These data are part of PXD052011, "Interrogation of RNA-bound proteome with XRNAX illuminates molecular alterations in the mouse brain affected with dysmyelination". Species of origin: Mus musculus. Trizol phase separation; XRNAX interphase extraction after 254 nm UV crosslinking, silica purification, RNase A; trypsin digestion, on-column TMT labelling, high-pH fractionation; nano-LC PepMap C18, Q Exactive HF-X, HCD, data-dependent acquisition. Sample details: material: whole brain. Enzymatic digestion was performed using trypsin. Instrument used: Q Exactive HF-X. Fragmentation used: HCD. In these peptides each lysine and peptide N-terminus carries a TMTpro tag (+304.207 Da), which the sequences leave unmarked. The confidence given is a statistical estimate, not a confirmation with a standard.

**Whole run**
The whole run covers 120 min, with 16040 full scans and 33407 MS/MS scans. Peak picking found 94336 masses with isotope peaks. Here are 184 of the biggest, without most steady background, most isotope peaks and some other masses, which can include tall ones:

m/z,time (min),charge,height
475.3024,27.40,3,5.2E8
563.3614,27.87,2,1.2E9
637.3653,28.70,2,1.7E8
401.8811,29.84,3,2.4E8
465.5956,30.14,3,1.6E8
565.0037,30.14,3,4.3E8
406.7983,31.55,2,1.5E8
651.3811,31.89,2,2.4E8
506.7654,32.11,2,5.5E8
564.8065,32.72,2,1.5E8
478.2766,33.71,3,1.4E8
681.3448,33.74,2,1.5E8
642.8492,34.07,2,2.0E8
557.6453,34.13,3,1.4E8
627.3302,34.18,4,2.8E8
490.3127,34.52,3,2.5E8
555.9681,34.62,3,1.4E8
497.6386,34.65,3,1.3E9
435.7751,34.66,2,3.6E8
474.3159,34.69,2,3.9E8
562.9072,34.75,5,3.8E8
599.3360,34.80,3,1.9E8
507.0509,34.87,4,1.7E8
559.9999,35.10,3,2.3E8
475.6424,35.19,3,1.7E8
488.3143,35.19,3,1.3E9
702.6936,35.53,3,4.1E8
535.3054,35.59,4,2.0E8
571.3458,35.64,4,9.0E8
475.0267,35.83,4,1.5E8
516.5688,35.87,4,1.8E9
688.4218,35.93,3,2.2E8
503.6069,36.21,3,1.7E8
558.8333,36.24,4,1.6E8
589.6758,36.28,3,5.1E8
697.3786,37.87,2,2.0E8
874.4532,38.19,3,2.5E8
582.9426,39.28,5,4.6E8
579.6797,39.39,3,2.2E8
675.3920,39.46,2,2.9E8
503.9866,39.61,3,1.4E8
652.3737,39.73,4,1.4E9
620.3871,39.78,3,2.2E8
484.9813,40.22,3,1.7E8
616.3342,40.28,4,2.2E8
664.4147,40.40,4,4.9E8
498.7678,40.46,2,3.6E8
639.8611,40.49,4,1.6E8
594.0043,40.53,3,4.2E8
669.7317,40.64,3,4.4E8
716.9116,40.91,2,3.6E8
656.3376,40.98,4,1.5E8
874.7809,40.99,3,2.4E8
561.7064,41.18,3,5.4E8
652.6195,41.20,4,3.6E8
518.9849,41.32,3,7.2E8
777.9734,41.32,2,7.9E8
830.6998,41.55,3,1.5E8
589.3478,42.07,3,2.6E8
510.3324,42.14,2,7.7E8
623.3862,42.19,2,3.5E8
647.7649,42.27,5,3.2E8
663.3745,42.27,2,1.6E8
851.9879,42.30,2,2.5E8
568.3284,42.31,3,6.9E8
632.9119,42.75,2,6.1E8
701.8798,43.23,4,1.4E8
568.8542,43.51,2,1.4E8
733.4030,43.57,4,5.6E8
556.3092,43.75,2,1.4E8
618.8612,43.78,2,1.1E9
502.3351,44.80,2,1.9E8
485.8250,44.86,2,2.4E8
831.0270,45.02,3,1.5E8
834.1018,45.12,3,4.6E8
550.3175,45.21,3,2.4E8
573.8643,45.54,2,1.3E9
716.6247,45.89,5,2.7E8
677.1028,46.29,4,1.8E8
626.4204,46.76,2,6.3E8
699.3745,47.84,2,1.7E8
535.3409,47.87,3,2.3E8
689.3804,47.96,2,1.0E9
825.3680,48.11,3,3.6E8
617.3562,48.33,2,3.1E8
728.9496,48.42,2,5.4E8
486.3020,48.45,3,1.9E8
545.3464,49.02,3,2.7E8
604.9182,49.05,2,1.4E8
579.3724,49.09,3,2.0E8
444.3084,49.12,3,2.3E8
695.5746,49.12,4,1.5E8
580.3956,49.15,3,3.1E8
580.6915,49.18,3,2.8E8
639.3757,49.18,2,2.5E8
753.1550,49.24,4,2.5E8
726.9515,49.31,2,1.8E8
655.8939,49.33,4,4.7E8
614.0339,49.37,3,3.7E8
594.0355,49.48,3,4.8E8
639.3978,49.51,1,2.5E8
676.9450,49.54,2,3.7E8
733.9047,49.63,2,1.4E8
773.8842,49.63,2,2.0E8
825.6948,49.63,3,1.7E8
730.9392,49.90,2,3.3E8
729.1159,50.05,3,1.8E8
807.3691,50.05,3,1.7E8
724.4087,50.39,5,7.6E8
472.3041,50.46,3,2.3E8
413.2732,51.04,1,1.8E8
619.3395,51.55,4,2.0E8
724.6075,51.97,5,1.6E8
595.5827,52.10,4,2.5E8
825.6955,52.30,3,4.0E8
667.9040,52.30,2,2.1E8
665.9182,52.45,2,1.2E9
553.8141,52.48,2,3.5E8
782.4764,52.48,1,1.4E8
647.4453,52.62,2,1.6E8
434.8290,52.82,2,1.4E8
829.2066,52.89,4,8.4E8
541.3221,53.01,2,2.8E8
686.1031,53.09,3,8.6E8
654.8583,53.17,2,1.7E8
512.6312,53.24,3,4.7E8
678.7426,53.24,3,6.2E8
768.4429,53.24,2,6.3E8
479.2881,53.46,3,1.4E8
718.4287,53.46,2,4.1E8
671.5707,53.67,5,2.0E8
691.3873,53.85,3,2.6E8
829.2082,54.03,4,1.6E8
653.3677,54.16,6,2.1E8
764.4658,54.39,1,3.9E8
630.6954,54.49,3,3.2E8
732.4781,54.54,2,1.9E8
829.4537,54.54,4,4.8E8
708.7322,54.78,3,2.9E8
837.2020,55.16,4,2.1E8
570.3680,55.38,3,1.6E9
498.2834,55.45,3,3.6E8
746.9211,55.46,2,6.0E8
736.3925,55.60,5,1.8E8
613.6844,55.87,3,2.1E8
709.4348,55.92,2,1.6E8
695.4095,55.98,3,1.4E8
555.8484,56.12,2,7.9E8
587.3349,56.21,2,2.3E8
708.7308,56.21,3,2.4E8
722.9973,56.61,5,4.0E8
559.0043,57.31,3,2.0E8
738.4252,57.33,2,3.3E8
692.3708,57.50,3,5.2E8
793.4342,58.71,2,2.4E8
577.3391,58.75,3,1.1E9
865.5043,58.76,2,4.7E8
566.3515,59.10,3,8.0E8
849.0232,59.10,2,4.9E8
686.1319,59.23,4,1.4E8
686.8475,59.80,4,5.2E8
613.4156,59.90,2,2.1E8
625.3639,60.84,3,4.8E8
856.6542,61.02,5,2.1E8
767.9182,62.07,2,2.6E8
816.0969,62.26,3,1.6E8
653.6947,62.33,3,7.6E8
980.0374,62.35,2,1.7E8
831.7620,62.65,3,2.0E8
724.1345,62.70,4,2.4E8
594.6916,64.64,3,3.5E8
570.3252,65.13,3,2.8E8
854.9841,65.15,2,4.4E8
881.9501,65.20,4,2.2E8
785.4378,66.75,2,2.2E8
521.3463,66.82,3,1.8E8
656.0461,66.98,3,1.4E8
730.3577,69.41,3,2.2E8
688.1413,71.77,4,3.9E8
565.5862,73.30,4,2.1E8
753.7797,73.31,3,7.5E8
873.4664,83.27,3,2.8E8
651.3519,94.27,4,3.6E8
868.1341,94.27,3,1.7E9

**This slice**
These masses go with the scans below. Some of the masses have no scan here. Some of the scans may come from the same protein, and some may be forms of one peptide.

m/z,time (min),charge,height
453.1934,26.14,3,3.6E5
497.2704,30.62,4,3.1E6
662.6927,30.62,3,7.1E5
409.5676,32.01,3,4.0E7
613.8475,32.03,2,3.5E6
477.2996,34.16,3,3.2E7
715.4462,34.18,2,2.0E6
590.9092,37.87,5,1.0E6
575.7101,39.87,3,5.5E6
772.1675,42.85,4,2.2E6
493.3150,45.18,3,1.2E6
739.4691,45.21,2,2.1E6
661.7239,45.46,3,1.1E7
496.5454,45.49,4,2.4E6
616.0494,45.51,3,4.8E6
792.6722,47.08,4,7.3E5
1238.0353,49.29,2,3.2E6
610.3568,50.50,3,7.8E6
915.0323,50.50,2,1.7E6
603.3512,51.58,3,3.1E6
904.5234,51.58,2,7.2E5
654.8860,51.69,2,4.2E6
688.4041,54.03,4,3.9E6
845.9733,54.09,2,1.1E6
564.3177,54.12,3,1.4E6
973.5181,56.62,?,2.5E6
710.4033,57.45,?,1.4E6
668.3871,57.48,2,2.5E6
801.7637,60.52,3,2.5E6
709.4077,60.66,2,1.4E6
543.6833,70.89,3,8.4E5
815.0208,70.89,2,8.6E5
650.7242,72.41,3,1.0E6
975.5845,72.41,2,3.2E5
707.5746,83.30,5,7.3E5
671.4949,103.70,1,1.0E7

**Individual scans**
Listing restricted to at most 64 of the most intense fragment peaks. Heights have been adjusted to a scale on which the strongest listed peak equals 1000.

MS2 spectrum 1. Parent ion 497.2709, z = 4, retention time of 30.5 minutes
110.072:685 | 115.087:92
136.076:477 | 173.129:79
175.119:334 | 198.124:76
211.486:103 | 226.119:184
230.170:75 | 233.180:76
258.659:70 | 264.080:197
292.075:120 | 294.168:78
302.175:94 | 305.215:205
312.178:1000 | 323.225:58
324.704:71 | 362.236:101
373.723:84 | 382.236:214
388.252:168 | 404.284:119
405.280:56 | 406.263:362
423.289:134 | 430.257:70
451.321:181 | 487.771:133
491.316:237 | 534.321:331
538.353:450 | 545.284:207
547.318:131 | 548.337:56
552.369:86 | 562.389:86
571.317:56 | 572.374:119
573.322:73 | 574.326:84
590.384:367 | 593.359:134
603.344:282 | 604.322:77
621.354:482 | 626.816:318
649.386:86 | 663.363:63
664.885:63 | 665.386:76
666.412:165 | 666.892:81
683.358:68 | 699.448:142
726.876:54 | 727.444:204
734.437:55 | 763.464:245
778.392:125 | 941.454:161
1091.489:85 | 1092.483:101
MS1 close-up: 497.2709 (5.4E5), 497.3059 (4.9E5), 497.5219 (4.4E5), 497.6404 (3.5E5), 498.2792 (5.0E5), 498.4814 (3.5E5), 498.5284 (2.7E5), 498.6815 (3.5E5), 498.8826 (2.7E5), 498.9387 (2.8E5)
Likeliest peptide: TQSIYDDKN[Deamidated]HR
How sure: almost certain
Fragment annotation:
110.07  Imm-H
136.08  Imm-Y
175.12  y1
294.17  y2-H2O
305.22  tag ion
312.18  y2
406.26  b1
430.26  y4 2+
487.77  y5 2+
534.32  b2
545.28  y6 2+
548.34  int. DK
593.36  a3
603.34  b3-H2O
604.32  b3-NH3
621.35  b3
626.82  y7 2+
663.36  int. DDK
683.36  y8 2+
726.88  y9 2+
734.44  b4
778.39  int. DDKN[Deamidated]

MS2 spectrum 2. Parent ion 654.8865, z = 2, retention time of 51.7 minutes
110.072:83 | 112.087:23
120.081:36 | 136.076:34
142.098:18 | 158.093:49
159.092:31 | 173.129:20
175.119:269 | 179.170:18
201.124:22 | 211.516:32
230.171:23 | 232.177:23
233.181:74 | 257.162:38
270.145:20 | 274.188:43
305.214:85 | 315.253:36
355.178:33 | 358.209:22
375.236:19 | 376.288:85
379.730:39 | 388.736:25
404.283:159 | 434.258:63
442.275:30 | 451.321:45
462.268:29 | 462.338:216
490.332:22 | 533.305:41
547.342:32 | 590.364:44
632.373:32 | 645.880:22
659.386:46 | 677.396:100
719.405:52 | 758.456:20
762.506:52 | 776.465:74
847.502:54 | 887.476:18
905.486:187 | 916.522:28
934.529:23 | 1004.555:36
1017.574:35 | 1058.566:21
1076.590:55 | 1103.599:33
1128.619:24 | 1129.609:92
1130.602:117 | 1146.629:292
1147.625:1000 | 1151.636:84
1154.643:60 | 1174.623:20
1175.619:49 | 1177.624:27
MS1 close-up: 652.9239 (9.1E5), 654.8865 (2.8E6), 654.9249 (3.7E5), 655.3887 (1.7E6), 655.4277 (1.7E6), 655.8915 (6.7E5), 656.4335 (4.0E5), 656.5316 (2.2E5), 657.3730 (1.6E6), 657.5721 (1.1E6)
Likeliest peptide: VWSVASTVR
How sure: almost certain
Fragment annotation:
112.09  Imm-R-NH3
158.09  y1-NH3
159.09  Imm-W
175.12  y1
257.16  y2-NH3
274.19  y2
305.21  tag ion
358.21  y3-NH3
375.24  y3
376.29  a1
404.28  b1
462.27  y4
533.31  y5
590.36  b2
632.37  y6
645.88  parent-H2O 2+
659.39  b3-H2O
677.40  b3
719.41  y7
758.46  b4-H2O
776.47  b4
847.50  b5
887.48  y8-H2O
905.49  y8
916.52  b6-H2O
934.53  b6
1017.57  b7-H2O

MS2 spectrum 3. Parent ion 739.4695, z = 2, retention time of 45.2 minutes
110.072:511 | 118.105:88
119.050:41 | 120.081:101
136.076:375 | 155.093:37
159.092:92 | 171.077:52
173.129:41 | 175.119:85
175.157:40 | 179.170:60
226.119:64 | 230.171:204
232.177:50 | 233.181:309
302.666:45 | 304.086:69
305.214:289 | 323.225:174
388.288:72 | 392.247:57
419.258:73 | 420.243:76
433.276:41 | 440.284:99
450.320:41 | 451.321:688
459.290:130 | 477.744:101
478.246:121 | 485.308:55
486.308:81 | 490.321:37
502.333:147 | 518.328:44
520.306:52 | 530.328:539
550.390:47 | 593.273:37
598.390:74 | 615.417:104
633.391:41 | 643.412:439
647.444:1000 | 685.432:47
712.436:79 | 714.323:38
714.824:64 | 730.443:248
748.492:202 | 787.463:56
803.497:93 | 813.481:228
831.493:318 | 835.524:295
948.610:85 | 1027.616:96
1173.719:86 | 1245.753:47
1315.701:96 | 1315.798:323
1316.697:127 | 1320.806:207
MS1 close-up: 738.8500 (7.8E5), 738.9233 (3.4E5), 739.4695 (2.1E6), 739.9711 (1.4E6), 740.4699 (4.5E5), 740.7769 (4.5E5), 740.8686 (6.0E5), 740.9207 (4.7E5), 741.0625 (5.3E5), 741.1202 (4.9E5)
Likeliest peptide: PGAISTPVK
How sure: almost certain
Fragment annotation:
305.21  tag ion
451.32  y1
459.29  b2
502.33  a3
530.33  b3
550.39  y2
615.42  a4
643.41  b4
647.44  y3
712.44  b5-H2O
730.44  b5
748.49  y4
803.50  a6
813.48  b6-H2O
831.49  b6
835.52  y5
948.61  y6
1027.62  b8

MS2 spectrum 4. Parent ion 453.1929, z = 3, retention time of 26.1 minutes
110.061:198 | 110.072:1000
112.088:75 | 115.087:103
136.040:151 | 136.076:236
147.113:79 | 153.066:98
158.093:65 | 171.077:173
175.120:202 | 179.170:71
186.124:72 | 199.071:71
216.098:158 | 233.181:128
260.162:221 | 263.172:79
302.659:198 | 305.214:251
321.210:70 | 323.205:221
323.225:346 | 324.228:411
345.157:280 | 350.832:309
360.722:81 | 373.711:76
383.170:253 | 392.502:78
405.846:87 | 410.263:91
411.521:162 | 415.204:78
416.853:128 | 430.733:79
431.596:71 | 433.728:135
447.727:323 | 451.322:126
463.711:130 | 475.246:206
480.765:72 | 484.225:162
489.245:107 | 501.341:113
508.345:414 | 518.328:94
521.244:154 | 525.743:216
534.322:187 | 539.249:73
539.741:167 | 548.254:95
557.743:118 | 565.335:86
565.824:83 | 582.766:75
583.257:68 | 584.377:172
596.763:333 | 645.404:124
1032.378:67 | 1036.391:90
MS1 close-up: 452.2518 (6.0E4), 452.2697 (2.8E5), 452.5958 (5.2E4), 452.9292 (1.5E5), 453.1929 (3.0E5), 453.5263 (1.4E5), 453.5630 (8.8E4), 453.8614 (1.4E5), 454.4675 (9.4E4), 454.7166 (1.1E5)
Likeliest peptide: unknown

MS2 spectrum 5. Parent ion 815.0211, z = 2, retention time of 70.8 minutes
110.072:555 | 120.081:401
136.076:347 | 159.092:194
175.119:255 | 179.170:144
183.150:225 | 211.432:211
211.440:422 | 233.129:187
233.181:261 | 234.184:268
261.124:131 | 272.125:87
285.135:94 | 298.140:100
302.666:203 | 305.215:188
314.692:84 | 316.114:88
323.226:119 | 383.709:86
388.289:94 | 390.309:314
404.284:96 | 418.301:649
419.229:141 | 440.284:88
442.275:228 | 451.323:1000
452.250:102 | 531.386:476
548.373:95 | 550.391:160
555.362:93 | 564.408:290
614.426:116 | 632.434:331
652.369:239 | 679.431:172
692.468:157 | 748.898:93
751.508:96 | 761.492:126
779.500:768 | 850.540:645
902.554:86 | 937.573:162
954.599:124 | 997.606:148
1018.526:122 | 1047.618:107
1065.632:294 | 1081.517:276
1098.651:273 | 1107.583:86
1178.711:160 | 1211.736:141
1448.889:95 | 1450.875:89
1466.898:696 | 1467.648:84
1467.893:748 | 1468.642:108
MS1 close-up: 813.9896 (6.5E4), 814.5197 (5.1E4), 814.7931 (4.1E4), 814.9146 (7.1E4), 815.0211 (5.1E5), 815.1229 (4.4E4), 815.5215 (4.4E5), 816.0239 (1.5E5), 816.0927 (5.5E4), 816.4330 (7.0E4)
Likeliest peptide: LLTFASQLK
How sure: almost certain
Fragment annotation:
120.08  Imm-F
305.22  tag ion
390.31  a1
418.30  b1
451.32  y1
531.39  b2
564.41  y2
614.43  b3-H2O
632.43  b3
692.47  y3
751.51  a4
761.49  b4-H2O
779.50  b4
850.54  b5
937.57  b6
997.61  y6
1047.62  b7-H2O
1065.63  b7
1098.65  y7
1178.71  b8
1211.74  y8

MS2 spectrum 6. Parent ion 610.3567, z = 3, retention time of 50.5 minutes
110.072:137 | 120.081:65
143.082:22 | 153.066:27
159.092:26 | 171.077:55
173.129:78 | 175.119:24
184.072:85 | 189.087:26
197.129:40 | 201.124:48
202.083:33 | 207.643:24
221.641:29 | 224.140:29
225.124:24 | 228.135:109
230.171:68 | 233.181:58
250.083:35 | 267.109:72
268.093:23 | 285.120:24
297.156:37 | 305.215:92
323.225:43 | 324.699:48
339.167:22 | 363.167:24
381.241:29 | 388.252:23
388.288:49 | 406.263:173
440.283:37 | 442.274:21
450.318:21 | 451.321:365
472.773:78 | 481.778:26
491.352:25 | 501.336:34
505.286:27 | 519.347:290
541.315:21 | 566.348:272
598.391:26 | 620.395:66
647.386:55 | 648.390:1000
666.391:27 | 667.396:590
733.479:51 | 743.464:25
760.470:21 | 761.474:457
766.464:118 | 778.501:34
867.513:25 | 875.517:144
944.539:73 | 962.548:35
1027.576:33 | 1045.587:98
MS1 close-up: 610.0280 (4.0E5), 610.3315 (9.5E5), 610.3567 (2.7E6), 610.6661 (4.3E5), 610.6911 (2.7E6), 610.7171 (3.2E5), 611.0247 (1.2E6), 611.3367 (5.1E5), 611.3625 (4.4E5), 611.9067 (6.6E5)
Likeliest peptide: TIELNSTVTDK
How sure: almost certain
Fragment annotation:
171.08  int. ST-H2O
173.13  int. TV-CO
184.07  int. NS-H2O
189.09  int. ST
201.12  int. TV
202.08  int. NS
228.14  int. LN
305.22  tag ion
406.26  b1
451.32  y1
491.35  a2
501.34  b2-H2O
519.35  b2
566.35  y2
620.40  a3
648.39  b3
667.40  y3
733.48  a4
743.46  b4-H2O
761.47  b4
766.46  y4
867.51  y5
875.52  b5
944.54  b6-H2O
962.55  b6
1045.59  b7-H2O

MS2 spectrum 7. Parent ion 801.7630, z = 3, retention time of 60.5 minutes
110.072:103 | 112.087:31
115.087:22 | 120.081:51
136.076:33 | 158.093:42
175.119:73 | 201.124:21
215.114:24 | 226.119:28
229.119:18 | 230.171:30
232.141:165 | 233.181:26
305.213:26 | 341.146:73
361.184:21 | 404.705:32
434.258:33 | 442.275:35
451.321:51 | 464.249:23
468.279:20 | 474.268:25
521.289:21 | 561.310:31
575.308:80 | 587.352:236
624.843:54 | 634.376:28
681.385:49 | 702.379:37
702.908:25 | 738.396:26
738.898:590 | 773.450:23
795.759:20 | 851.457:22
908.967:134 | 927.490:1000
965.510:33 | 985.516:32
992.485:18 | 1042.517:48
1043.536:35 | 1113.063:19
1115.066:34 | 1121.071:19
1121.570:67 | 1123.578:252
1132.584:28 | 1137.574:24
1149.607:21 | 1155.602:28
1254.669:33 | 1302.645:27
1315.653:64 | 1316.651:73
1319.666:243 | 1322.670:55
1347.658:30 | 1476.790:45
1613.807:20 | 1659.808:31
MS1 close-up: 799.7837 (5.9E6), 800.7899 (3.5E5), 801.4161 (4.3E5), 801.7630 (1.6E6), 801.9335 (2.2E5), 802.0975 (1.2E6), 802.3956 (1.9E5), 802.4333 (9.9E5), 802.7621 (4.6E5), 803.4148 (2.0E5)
Likeliest peptide: ESIRETEVIDPQDLLEGR
How sure: almost certain
Fragment annotation:
112.09  Imm-R-NH3
158.09  y1-NH3
175.12  y1
201.12  int. SI
215.11  y2-NH3
226.12  int. PQ
229.12  int. EV
232.14  y2
305.21  tag ion
341.15  int. DPQ
361.18  y3
434.26  b1
464.25  y8 2+
474.27  y4
521.29  b2
575.31  b7 2+
587.35  y5
624.84  b8 2+
634.38  b3
681.39  b9 2+
702.38  y6
738.90  b10 2+
773.45  b4-NH3
795.76  parent-H2O 3+
851.46  b12 2+
908.97  b13 2+
927.49  y8
965.51  b14 2+
985.52  y17 2+
1042.52  y9
1132.58  b7-NH3
1149.61  b7
1155.60  y10
1254.67  y11
1476.79  b10
1613.81  y14

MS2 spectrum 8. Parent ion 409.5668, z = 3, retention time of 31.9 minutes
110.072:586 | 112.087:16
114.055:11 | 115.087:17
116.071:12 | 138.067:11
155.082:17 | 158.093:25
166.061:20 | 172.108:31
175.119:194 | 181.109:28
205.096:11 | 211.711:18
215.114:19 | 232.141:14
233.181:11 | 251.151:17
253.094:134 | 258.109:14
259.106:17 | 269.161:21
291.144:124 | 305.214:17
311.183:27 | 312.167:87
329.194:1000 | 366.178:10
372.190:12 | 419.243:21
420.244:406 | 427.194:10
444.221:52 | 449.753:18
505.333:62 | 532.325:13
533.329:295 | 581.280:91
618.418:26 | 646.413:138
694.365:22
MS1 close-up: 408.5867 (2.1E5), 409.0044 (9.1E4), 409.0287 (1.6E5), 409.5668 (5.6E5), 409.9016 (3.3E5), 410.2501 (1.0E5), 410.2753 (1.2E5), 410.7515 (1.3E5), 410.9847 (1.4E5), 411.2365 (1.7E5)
Likeliest peptide: DIIHDPGR
How sure: almost certain
Fragment annotation:
110.07  Imm-H
112.09  Imm-R-NH3
155.08  int. PG
158.09  y1-NH3
175.12  y1
215.11  y2-NH3
232.14  y2
251.15  int. IH
253.09  int. HD
291.14  y5 2+
305.21  tag ion
311.18  y3-H2O
312.17  y3-NH3
329.19  y3
366.18  int. IHD
420.24  b1
427.19  y4-NH3
444.22  y4
449.75  b5 2+
505.33  a2
533.33  b2
581.28  y5
618.42  a3
646.41  b3
694.37  y6

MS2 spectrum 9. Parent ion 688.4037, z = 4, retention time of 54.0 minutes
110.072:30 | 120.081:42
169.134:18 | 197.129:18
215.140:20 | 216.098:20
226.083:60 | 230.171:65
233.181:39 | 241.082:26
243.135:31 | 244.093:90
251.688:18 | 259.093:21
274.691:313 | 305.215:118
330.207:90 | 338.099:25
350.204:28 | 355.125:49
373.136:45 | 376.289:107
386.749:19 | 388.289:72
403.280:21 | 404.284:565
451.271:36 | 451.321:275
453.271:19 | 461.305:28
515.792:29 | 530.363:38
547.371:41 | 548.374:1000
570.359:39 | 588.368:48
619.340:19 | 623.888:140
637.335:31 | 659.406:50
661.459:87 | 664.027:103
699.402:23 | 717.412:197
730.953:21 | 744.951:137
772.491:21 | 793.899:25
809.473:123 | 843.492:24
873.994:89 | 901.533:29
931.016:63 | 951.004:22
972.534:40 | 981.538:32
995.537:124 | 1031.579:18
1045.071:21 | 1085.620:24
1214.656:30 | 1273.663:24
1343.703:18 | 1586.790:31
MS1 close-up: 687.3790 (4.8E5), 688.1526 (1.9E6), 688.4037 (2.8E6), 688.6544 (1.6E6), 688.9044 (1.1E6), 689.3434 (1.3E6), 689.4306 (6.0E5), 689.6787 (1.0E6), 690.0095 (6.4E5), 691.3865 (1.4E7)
Likeliest peptide: VPSEPKELEENEVIPK via the M+1 peak
How sure: almost certain
Fragment annotation:
215.14  int. EL-CO
216.10  int. EN-CO
226.08  int. EN-H2O
241.08  int. EE-H2O
243.14  int. EL
244.09  int. EN
259.09  int. EE
274.69  y2 2+
305.22  tag ion
355.13  int. EEN-H2O
373.14  int. EEN
376.29  a1
404.28  b1
451.32  y1
530.36  y2-H2O
548.37  y2
570.36  b3-H2O
588.37  b3
623.89  b6 2+
659.41  int. EPK
661.46  y3
699.40  b4-H2O
717.41  b4
744.95  b8 2+
772.49  int. PKEL
809.47  b9 2+
843.49  int. PSEPK
873.99  b10 2+
901.53  int. PKELE
931.02  b11 2+
972.53  int. PSEPKE
995.54  b12 2+
1045.07  b13 2+

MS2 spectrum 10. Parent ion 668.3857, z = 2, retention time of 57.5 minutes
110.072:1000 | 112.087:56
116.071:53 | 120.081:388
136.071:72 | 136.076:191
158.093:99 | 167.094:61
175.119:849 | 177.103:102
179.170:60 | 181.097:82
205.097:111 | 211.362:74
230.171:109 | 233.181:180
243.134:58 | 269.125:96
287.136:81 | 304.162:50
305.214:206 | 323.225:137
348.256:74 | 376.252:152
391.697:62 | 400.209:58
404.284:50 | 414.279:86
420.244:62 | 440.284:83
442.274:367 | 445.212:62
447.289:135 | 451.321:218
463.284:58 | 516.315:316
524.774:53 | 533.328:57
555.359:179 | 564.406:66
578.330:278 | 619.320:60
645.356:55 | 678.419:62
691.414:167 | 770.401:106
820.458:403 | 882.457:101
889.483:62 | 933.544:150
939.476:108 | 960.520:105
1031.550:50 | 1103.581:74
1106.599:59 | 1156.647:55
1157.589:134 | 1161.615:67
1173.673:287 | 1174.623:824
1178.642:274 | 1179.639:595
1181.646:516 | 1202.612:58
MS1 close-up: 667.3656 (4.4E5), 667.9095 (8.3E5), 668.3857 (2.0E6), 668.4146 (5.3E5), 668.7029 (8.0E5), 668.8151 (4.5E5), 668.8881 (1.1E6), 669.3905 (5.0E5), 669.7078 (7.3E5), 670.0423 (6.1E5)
Likeliest peptide: AAMIELVER
How sure: almost certain
Fragment annotation:
112.09  Imm-R-NH3
158.09  y1-NH3
175.12  y1
287.14  y2-NH3
304.16  y2
305.21  tag ion
348.26  a1
376.25  b1
445.21  int. AMIE
447.29  b2
516.32  y4
578.33  b3
645.36  y5
691.41  b4
820.46  b5
889.48  y7
933.54  b6
960.52  y8

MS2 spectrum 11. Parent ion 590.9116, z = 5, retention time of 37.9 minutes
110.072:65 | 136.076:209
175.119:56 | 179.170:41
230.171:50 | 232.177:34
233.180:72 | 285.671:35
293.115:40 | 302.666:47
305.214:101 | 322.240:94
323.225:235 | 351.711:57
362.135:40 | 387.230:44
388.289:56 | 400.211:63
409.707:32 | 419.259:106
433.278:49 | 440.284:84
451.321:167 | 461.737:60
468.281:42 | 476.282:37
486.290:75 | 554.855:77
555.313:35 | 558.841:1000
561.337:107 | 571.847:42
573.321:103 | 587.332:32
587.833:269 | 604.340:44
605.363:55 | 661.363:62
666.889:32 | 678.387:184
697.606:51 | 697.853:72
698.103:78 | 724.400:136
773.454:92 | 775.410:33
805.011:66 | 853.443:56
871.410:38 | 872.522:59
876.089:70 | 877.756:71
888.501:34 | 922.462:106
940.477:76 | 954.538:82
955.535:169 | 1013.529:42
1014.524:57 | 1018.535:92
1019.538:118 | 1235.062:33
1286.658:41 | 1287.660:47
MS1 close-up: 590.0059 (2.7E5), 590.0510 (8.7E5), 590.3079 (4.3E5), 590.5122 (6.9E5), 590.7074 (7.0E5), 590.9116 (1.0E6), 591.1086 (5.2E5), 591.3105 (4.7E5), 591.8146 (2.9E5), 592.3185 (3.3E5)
Likeliest peptide: no peptide assigned

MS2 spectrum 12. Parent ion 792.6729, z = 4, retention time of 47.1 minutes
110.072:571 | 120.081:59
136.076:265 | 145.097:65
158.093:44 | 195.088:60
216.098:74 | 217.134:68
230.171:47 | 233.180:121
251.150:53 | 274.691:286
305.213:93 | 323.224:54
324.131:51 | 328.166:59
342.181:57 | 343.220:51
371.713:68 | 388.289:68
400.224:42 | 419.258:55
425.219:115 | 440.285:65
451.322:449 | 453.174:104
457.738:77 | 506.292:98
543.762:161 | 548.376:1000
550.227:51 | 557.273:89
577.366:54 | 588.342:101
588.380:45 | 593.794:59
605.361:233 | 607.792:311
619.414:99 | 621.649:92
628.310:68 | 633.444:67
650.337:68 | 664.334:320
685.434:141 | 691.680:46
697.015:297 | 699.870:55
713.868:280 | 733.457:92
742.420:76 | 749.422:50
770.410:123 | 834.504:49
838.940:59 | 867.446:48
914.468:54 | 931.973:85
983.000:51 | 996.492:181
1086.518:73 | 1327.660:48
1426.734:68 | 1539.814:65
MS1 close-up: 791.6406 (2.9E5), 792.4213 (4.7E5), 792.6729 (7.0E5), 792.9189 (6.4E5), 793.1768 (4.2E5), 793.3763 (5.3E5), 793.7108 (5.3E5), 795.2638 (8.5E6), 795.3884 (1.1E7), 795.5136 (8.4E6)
Likeliest peptide: NSVHGDGDQLVIHGEEPPFTNAPK via the M+1 peak
How sure: almost certain
Fragment annotation:
110.07  Imm-H
120.08  Imm-F
195.09  int. HG
216.10  int. TN
251.15  int. IH
274.69  y2 2+
305.21  tag ion
324.13  int. HGE
342.18  int. PPF
371.71  b4 2+
400.22  b5 2+
419.26  b1
451.32  y1
453.17  int. HGEE
457.74  b6 2+
506.29  b2
543.76  b8 2+
548.38  y2
557.27  int. PPFTN
577.37  a3
588.34  y8 2+
605.36  b3
607.79  b9 2+
619.41  y3
621.65  b15 3+
628.31  int. PPFTNA
664.33  b10 2+
697.02  b17 3+
713.87  b11 2+
733.46  y4
742.42  b4
770.41  b12 2+
834.50  y5
838.94  b13 2+
867.45  b14 2+
914.47  b6
931.97  b15 2+
996.49  b16 2+
1086.52  b8
1327.66  b10
1426.73  b11
1539.81  b12

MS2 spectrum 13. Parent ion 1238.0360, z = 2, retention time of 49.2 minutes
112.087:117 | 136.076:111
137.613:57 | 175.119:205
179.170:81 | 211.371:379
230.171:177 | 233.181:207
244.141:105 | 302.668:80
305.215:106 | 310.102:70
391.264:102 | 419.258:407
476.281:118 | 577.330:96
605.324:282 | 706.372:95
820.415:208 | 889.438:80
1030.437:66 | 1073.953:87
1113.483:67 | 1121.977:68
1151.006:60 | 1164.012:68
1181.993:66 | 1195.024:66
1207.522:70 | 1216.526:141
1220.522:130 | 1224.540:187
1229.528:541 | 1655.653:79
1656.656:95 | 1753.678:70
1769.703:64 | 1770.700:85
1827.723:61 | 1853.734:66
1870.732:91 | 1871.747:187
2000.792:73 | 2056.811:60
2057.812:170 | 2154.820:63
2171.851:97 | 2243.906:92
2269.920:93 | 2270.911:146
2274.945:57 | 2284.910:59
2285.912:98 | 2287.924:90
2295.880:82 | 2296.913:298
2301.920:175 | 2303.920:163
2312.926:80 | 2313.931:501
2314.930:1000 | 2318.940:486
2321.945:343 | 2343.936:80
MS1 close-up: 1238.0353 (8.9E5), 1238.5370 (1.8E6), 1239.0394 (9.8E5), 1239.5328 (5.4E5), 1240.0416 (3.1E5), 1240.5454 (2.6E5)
Likeliest peptide: none found

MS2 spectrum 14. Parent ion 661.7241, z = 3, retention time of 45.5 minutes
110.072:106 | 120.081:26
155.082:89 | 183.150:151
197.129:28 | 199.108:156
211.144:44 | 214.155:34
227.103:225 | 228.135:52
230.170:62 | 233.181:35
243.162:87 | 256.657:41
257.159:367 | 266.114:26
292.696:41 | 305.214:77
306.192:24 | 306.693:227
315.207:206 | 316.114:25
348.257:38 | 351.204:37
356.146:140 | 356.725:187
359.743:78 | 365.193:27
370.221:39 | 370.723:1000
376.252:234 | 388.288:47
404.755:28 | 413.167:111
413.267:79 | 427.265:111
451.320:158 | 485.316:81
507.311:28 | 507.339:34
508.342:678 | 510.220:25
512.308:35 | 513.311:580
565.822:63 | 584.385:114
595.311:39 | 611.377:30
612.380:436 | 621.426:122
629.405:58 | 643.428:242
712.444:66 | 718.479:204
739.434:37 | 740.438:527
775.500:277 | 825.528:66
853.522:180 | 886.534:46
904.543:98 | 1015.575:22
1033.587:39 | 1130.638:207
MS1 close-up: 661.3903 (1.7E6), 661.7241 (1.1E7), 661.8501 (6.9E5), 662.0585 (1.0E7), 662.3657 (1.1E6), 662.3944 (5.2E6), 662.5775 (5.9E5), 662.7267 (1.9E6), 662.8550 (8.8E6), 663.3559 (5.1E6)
Likeliest peptide: AHVQIPEEGPIGK
How sure: almost certain
Fragment annotation:
110.07  Imm-H
155.08  int. GP
183.15  int. IP-CO
199.11  int. PE-CO
211.14  int. IP
227.10  int. PE
228.14  int. VQ
257.16  b2 2+
305.21  tag ion
306.69  b3 2+
316.11  int. EEG
348.26  a1
356.15  int. PEE
359.74  y4 2+
365.19  int. HVQ
370.72  b4 2+
376.25  b1
413.17  int. PEEG
427.27  b5 2+
451.32  y1
485.32  a2
508.34  y2
510.22  int. PEEGP
513.31  b2
565.82  y8 2+
584.39  a3
612.38  b3
621.43  y3
712.44  a4
718.48  y4
740.44  b4
775.50  y5
825.53  a5
853.52  b5
886.53  y6-H2O
904.54  y6
1015.58  y7-H2O
1033.59  y7
1130.64  y8

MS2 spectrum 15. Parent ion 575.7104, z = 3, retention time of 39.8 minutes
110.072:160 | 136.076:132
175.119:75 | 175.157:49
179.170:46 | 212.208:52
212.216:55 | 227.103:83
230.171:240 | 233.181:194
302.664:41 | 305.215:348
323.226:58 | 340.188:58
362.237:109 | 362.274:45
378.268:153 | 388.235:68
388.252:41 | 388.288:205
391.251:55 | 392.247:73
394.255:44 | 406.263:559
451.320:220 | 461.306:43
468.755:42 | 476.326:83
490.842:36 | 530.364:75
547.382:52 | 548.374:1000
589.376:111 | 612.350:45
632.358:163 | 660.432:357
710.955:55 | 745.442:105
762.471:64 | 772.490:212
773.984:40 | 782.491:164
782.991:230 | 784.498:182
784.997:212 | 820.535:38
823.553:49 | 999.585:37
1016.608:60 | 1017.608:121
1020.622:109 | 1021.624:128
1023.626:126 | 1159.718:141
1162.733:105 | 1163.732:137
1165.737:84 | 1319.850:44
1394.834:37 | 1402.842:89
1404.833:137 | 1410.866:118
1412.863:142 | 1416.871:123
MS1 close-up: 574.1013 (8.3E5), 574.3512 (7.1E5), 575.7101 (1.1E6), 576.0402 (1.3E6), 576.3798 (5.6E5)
Likeliest peptide: TKELPPK
How sure: more likely than not
Fragment annotation:
305.22  tag ion
340.19  int. ELP
378.27  a1
406.26  b1
451.32  y1
530.36  y2-H2O
548.37  y2
589.38  b5 2+
660.43  y6 2+
772.49  int. KELP
1319.85  y6

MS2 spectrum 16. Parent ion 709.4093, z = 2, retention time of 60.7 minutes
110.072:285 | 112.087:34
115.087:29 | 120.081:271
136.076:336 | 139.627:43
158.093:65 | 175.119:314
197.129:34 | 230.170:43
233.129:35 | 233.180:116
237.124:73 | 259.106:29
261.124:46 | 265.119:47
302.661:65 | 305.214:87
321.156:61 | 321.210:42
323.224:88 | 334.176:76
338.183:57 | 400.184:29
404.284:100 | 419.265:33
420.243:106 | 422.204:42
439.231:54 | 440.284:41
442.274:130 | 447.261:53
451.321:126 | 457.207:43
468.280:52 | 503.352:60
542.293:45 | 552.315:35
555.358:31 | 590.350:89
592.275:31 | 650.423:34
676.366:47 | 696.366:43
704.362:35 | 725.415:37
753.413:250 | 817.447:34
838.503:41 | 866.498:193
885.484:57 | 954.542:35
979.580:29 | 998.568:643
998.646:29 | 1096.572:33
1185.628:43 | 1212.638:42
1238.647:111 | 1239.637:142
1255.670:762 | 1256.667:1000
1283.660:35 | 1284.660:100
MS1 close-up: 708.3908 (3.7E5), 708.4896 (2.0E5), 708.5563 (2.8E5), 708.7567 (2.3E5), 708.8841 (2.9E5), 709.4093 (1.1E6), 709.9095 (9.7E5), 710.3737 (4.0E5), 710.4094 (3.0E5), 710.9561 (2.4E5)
Likeliest peptide: DLGYIITYR
How sure: almost certain
Fragment annotation:
112.09  Imm-R-NH3
136.08  Imm-Y
158.09  y1-NH3
175.12  y1
305.21  tag ion
321.16  y2-NH3
334.18  int. LGY
338.18  y2
420.24  b1
422.20  y3-NH3
439.23  y3
447.26  int. LGYI
552.32  y4
590.35  b3
725.42  a4
753.41  b4
838.50  a5
866.50  b5
885.48  y7
979.58  b6
998.57  y8

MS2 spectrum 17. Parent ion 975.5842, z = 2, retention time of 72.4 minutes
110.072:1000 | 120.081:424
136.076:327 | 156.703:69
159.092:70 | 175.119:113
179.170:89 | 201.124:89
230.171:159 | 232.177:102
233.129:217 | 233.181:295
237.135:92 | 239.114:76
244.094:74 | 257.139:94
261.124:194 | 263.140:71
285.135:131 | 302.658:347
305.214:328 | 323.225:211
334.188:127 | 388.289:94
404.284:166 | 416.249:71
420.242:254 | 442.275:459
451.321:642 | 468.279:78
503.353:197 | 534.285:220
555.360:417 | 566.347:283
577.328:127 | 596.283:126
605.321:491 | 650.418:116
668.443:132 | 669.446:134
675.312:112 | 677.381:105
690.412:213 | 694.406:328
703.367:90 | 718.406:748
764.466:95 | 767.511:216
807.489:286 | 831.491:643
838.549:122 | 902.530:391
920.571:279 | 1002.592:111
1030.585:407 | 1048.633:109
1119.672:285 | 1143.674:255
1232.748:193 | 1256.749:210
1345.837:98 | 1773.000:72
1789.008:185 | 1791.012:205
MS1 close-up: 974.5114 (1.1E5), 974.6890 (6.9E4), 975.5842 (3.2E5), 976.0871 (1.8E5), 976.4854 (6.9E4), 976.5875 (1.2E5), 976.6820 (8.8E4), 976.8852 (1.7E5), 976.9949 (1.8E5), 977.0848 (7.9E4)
Likeliest peptide: DNALLAQLIQDK
How sure: almost certain
Fragment annotation:
244.09  int. QD
305.21  tag ion
420.24  b1
451.32  y1
534.29  b2
566.35  y2
577.33  a3
605.32  b3
677.38  y3-NH3
690.41  a4
694.41  y3
718.41  b4
807.49  y4
831.49  b5
902.53  b6
920.57  y5
1002.59  a7
1030.59  b7
1048.63  y6
1119.67  y7
1143.67  b8
1232.75  y8
1256.75  b9
1345.84  y9

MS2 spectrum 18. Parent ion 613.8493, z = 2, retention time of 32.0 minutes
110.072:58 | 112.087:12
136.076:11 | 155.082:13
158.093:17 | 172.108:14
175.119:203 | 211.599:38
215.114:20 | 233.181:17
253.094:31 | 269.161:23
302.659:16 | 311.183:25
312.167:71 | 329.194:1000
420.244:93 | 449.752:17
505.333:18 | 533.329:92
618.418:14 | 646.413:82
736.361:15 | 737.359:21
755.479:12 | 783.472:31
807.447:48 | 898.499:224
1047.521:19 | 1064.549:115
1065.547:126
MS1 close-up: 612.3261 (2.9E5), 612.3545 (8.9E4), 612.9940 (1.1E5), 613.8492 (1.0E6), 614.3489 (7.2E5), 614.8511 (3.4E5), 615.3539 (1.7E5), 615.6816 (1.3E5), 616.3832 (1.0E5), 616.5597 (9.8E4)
The same neutral mass as scan 8, in a different charge state and at about the same time. Recurring here: that scan's b1, b2, b3, b5 2+, y1 and y3.
Likeliest peptide: DIIHDPGR
How sure: almost certain
Fragment annotation:
110.07  Imm-H
112.09  Imm-R-NH3
155.08  int. PG
158.09  y1-NH3
175.12  y1
215.11  y2-NH3
253.09  int. HD
311.18  y3-H2O
312.17  y3-NH3
329.19  y3
420.24  b1
449.75  b5 2+
505.33  a2
533.33  b2
618.42  a3
646.41  b3
755.48  a4
783.47  b4
807.45  y7
898.50  b5

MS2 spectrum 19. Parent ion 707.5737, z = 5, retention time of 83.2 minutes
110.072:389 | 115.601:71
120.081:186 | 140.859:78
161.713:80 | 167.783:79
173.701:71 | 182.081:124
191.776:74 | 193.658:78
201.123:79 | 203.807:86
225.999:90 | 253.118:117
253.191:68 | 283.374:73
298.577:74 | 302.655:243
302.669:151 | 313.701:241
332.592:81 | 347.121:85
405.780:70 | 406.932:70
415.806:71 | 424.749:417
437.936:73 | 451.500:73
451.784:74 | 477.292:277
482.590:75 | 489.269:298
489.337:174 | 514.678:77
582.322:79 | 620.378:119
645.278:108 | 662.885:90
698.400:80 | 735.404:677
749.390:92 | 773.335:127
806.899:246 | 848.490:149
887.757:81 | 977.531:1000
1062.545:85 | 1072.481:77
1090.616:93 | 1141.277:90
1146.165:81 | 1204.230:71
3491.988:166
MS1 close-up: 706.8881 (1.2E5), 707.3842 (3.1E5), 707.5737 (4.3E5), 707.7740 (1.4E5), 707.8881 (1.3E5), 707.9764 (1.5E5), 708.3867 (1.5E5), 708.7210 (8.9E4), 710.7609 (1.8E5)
Likeliest peptide: ALHLVDIQEAMATAHVTEILADIQSHMDR via the M+1 peak
How sure: about even
Close rivals: ALHLVDIQ[Deamidated]EAMATAHVTEILADIQSHMDR (less likely)
The extra dalton could be deamidation or an isotope peak.
Fragment annotation under the best match:
110.07  Imm-H
313.70  b3 2+
477.29  b6 2+
489.34  b2
645.28  y5
773.34  y6
1072.48  y9

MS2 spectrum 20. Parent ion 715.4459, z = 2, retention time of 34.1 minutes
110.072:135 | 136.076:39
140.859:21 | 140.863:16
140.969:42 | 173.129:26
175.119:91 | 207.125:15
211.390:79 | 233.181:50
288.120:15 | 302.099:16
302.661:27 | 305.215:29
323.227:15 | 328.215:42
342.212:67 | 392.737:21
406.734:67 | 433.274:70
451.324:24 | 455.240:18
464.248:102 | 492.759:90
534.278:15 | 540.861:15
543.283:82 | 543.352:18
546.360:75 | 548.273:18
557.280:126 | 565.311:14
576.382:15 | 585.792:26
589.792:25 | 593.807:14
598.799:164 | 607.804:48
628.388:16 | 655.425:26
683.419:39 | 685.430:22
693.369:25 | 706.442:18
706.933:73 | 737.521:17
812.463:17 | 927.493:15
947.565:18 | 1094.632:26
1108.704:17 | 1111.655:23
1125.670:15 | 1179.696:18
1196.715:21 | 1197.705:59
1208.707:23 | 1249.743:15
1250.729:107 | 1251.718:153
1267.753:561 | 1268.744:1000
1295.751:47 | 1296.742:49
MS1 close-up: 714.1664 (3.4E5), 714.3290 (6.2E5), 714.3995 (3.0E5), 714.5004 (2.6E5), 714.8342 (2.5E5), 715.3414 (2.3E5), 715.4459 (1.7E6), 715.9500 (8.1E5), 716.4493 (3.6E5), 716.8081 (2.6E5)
Likeliest peptide: KGAGSVFR
How sure: highly likely
Fragment annotation:
175.12  y1
305.22  tag ion
565.31  y5
628.39  b7 2+
693.37  y7
706.44  parent-H2O 2+
706.93  parent-NH3 2+
737.52  b1
1108.70  b6

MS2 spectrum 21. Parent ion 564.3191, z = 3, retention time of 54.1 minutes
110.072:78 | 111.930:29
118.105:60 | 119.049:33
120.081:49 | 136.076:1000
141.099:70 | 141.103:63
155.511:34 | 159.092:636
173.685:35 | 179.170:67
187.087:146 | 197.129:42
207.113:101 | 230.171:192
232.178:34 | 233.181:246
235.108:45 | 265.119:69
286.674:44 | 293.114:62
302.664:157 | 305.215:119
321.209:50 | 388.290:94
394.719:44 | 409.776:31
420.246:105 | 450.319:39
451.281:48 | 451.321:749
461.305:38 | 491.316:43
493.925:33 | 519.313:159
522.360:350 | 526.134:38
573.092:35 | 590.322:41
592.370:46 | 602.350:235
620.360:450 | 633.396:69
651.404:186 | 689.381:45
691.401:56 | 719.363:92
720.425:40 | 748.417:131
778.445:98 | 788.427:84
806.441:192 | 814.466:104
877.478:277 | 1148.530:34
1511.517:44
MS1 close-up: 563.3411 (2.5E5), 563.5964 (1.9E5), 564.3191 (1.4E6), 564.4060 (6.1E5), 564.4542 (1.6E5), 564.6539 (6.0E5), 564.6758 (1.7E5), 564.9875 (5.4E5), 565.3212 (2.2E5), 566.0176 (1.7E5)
Likeliest peptide: DVTWAYEAK
How sure: almost certain
Fragment annotation:
136.08  Imm-Y
159.09  Imm-W
207.11  int. AY-CO
235.11  int. AY
265.12  int. YE-CO
293.11  int. YE
305.22  tag ion
420.25  b1
451.32  y1
491.32  a2
519.31  b2
522.36  y2
592.37  a3
602.35  b3-H2O
620.36  b3
633.40  y3-H2O
651.40  y3
778.45  a4
788.43  b4-H2O
806.44  b4
814.47  y4
877.48  b5

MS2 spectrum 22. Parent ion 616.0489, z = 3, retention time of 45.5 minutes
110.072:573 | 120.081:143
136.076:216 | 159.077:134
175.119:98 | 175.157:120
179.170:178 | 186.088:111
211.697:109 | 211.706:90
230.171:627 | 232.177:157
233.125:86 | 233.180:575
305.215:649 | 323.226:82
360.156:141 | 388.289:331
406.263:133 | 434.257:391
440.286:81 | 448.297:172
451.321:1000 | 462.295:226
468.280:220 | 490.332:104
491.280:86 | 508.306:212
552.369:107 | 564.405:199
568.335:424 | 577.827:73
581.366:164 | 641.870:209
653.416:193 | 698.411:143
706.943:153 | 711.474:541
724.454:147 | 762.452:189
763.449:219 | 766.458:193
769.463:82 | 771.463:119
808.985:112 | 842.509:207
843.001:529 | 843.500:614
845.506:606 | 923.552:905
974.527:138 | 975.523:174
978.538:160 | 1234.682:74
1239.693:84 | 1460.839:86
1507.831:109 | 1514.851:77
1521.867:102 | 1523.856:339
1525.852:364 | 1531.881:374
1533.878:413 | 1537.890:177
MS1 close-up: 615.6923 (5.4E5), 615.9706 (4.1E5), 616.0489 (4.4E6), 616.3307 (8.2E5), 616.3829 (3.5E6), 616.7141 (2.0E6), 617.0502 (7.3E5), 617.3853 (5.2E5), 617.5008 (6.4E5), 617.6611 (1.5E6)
Likeliest peptide: EGKPDFIK
How sure: almost certain
Fragment annotation:
120.08  Imm-F
305.22  tag ion
360.16  int. PDF
406.26  a1
434.26  b1
451.32  y1
462.30  b3 2+
491.28  b2
564.41  y2
568.34  b5 2+
641.87  b6 2+
698.41  b7 2+
706.94  y7 2+
711.47  y3
923.55  y5

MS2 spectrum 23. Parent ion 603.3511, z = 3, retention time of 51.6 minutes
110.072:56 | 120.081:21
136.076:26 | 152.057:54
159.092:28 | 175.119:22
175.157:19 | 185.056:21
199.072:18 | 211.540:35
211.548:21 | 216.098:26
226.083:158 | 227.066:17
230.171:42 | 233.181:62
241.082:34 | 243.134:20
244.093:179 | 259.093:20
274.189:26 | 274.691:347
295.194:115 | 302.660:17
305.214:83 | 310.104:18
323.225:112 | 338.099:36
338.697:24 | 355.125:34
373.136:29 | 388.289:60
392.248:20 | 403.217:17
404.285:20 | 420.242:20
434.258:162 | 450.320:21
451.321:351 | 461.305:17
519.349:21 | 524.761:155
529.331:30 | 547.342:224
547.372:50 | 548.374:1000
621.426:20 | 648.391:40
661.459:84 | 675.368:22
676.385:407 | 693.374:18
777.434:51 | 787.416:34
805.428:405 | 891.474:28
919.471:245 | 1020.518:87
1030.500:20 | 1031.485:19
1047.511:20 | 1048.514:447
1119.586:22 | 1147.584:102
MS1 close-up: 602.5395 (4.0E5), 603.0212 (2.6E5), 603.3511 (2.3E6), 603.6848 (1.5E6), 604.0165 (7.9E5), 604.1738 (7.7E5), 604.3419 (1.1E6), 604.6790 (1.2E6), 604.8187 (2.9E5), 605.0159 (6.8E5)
Likeliest peptide: ELEENEVIPK
How sure: almost certain
Fragment annotation:
216.10  int. EN-CO
226.08  int. EN-H2O
241.08  int. EE-H2O
243.13  int. LE
244.09  int. EN
259.09  int. EE
274.69  y2 2+
305.21  tag ion
355.13  int. EEN-H2O
373.14  int. EEN
434.26  b1
451.32  y1
519.35  a2
529.33  b2-H2O
547.34  b2
548.37  y2
648.39  a3
661.46  y3
676.39  b3
777.43  a4
787.42  b4-H2O
805.43  b4
891.47  a5
919.47  b5
1020.52  a6
1030.50  b6-H2O
1031.49  b6-NH3
1048.51  b6
1119.59  a7
1147.58  b7

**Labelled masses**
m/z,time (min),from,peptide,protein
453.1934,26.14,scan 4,unknown,-
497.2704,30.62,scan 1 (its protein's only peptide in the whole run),TQSIYDDKN[Deamidated]HR,Slc1a2 (rests on one peptide)
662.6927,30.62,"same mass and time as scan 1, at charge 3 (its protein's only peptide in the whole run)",TQSIYDDKN[Deamidated]HR,Slc1a2 (rests on one peptide)
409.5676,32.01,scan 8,DIIHDPGR,Rpl8
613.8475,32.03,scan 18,DIIHDPGR,Rpl8
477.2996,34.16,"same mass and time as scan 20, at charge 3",KGAGSVFR,Rpl8
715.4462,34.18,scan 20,KGAGSVFR,Rpl8
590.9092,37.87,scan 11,unknown,-
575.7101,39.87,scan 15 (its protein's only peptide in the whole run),TKELPPK (uncertain),"Brd4, if the peptide is right (rests on one peptide)"
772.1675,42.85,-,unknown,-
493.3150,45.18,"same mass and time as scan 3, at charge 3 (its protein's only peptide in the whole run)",PGAISTPVK,Tjp1 (rests on one peptide)
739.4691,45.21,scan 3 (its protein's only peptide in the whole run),PGAISTPVK,Tjp1 (rests on one peptide)
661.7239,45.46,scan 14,AHVQIPEEGPIGK,Pclo
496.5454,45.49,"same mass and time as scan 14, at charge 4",AHVQIPEEGPIGK,Pclo
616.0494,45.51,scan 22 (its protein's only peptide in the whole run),EGKPDFIK,Hirip3 (rests on one peptide)
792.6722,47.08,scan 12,NSVHGDGDQLVIHGEEPPFTNAPK via the M+1 peak,F3
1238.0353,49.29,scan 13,unknown,-
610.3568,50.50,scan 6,TIELNSTVTDK,Pclo
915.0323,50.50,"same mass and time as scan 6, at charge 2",TIELNSTVTDK,Pclo
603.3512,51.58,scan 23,ELEENEVIPK,Sdc4
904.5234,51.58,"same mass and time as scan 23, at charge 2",ELEENEVIPK,Sdc4
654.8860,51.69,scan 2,VWSVASTVR,Cadm4
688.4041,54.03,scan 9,VPSEPKELEENEVIPK via the M+1 peak,Sdc4
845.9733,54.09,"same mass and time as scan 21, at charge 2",DVTWAYEAK,F3
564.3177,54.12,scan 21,DVTWAYEAK,F3
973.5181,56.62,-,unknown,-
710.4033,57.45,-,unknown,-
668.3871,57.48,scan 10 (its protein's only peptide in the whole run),AAMIELVER,Trim44 (rests on one peptide)
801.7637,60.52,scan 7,ESIRETEVIDPQDLLEGR,Sdc4
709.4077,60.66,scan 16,DLGYIITYR,F3
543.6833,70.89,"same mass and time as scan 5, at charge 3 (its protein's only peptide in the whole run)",LLTFASQLK,Slc12a6 (or a close relative) (rests on one peptide)
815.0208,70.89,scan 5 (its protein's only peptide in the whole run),LLTFASQLK,Slc12a6 (or a close relative) (rests on one peptide)
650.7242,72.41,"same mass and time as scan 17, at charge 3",DNALLAQLIQDK,Stxbp1
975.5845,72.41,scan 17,DNALLAQLIQDK,Stxbp1
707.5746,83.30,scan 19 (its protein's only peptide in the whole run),ALHLVDIQEAMATAHVTEILADIQSHMDR via the M+1 peak (only a guess),"Trim44, if the peptide is right (rests on one peptide)"
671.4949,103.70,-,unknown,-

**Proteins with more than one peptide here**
- Scans 6 and 14: 2 peptides of Protein piccolo (Pclo, Q9QYX7). These scans cover residues 1204-1216 and 1604-1614 of its 5068 residues.
- Scans 7, 9 and 23: 3 peptides of Syndecan-4 (Sdc4, O35988). These scans cover residues 24-41 and 100-115 of its 198 residues.
- Scans 8, 18 and 20: 2 peptides of Large ribosomal subunit protein uL2 (Rpl8, P62918). These scans cover residues 10-17 and 47-54 of its 257 residues.
- Scans 12, 16 and 21: 3 peptides of Tissue factor (F3, P20352). These scans cover residues 92-100, 108-131 and 182-190 of its 294 residues.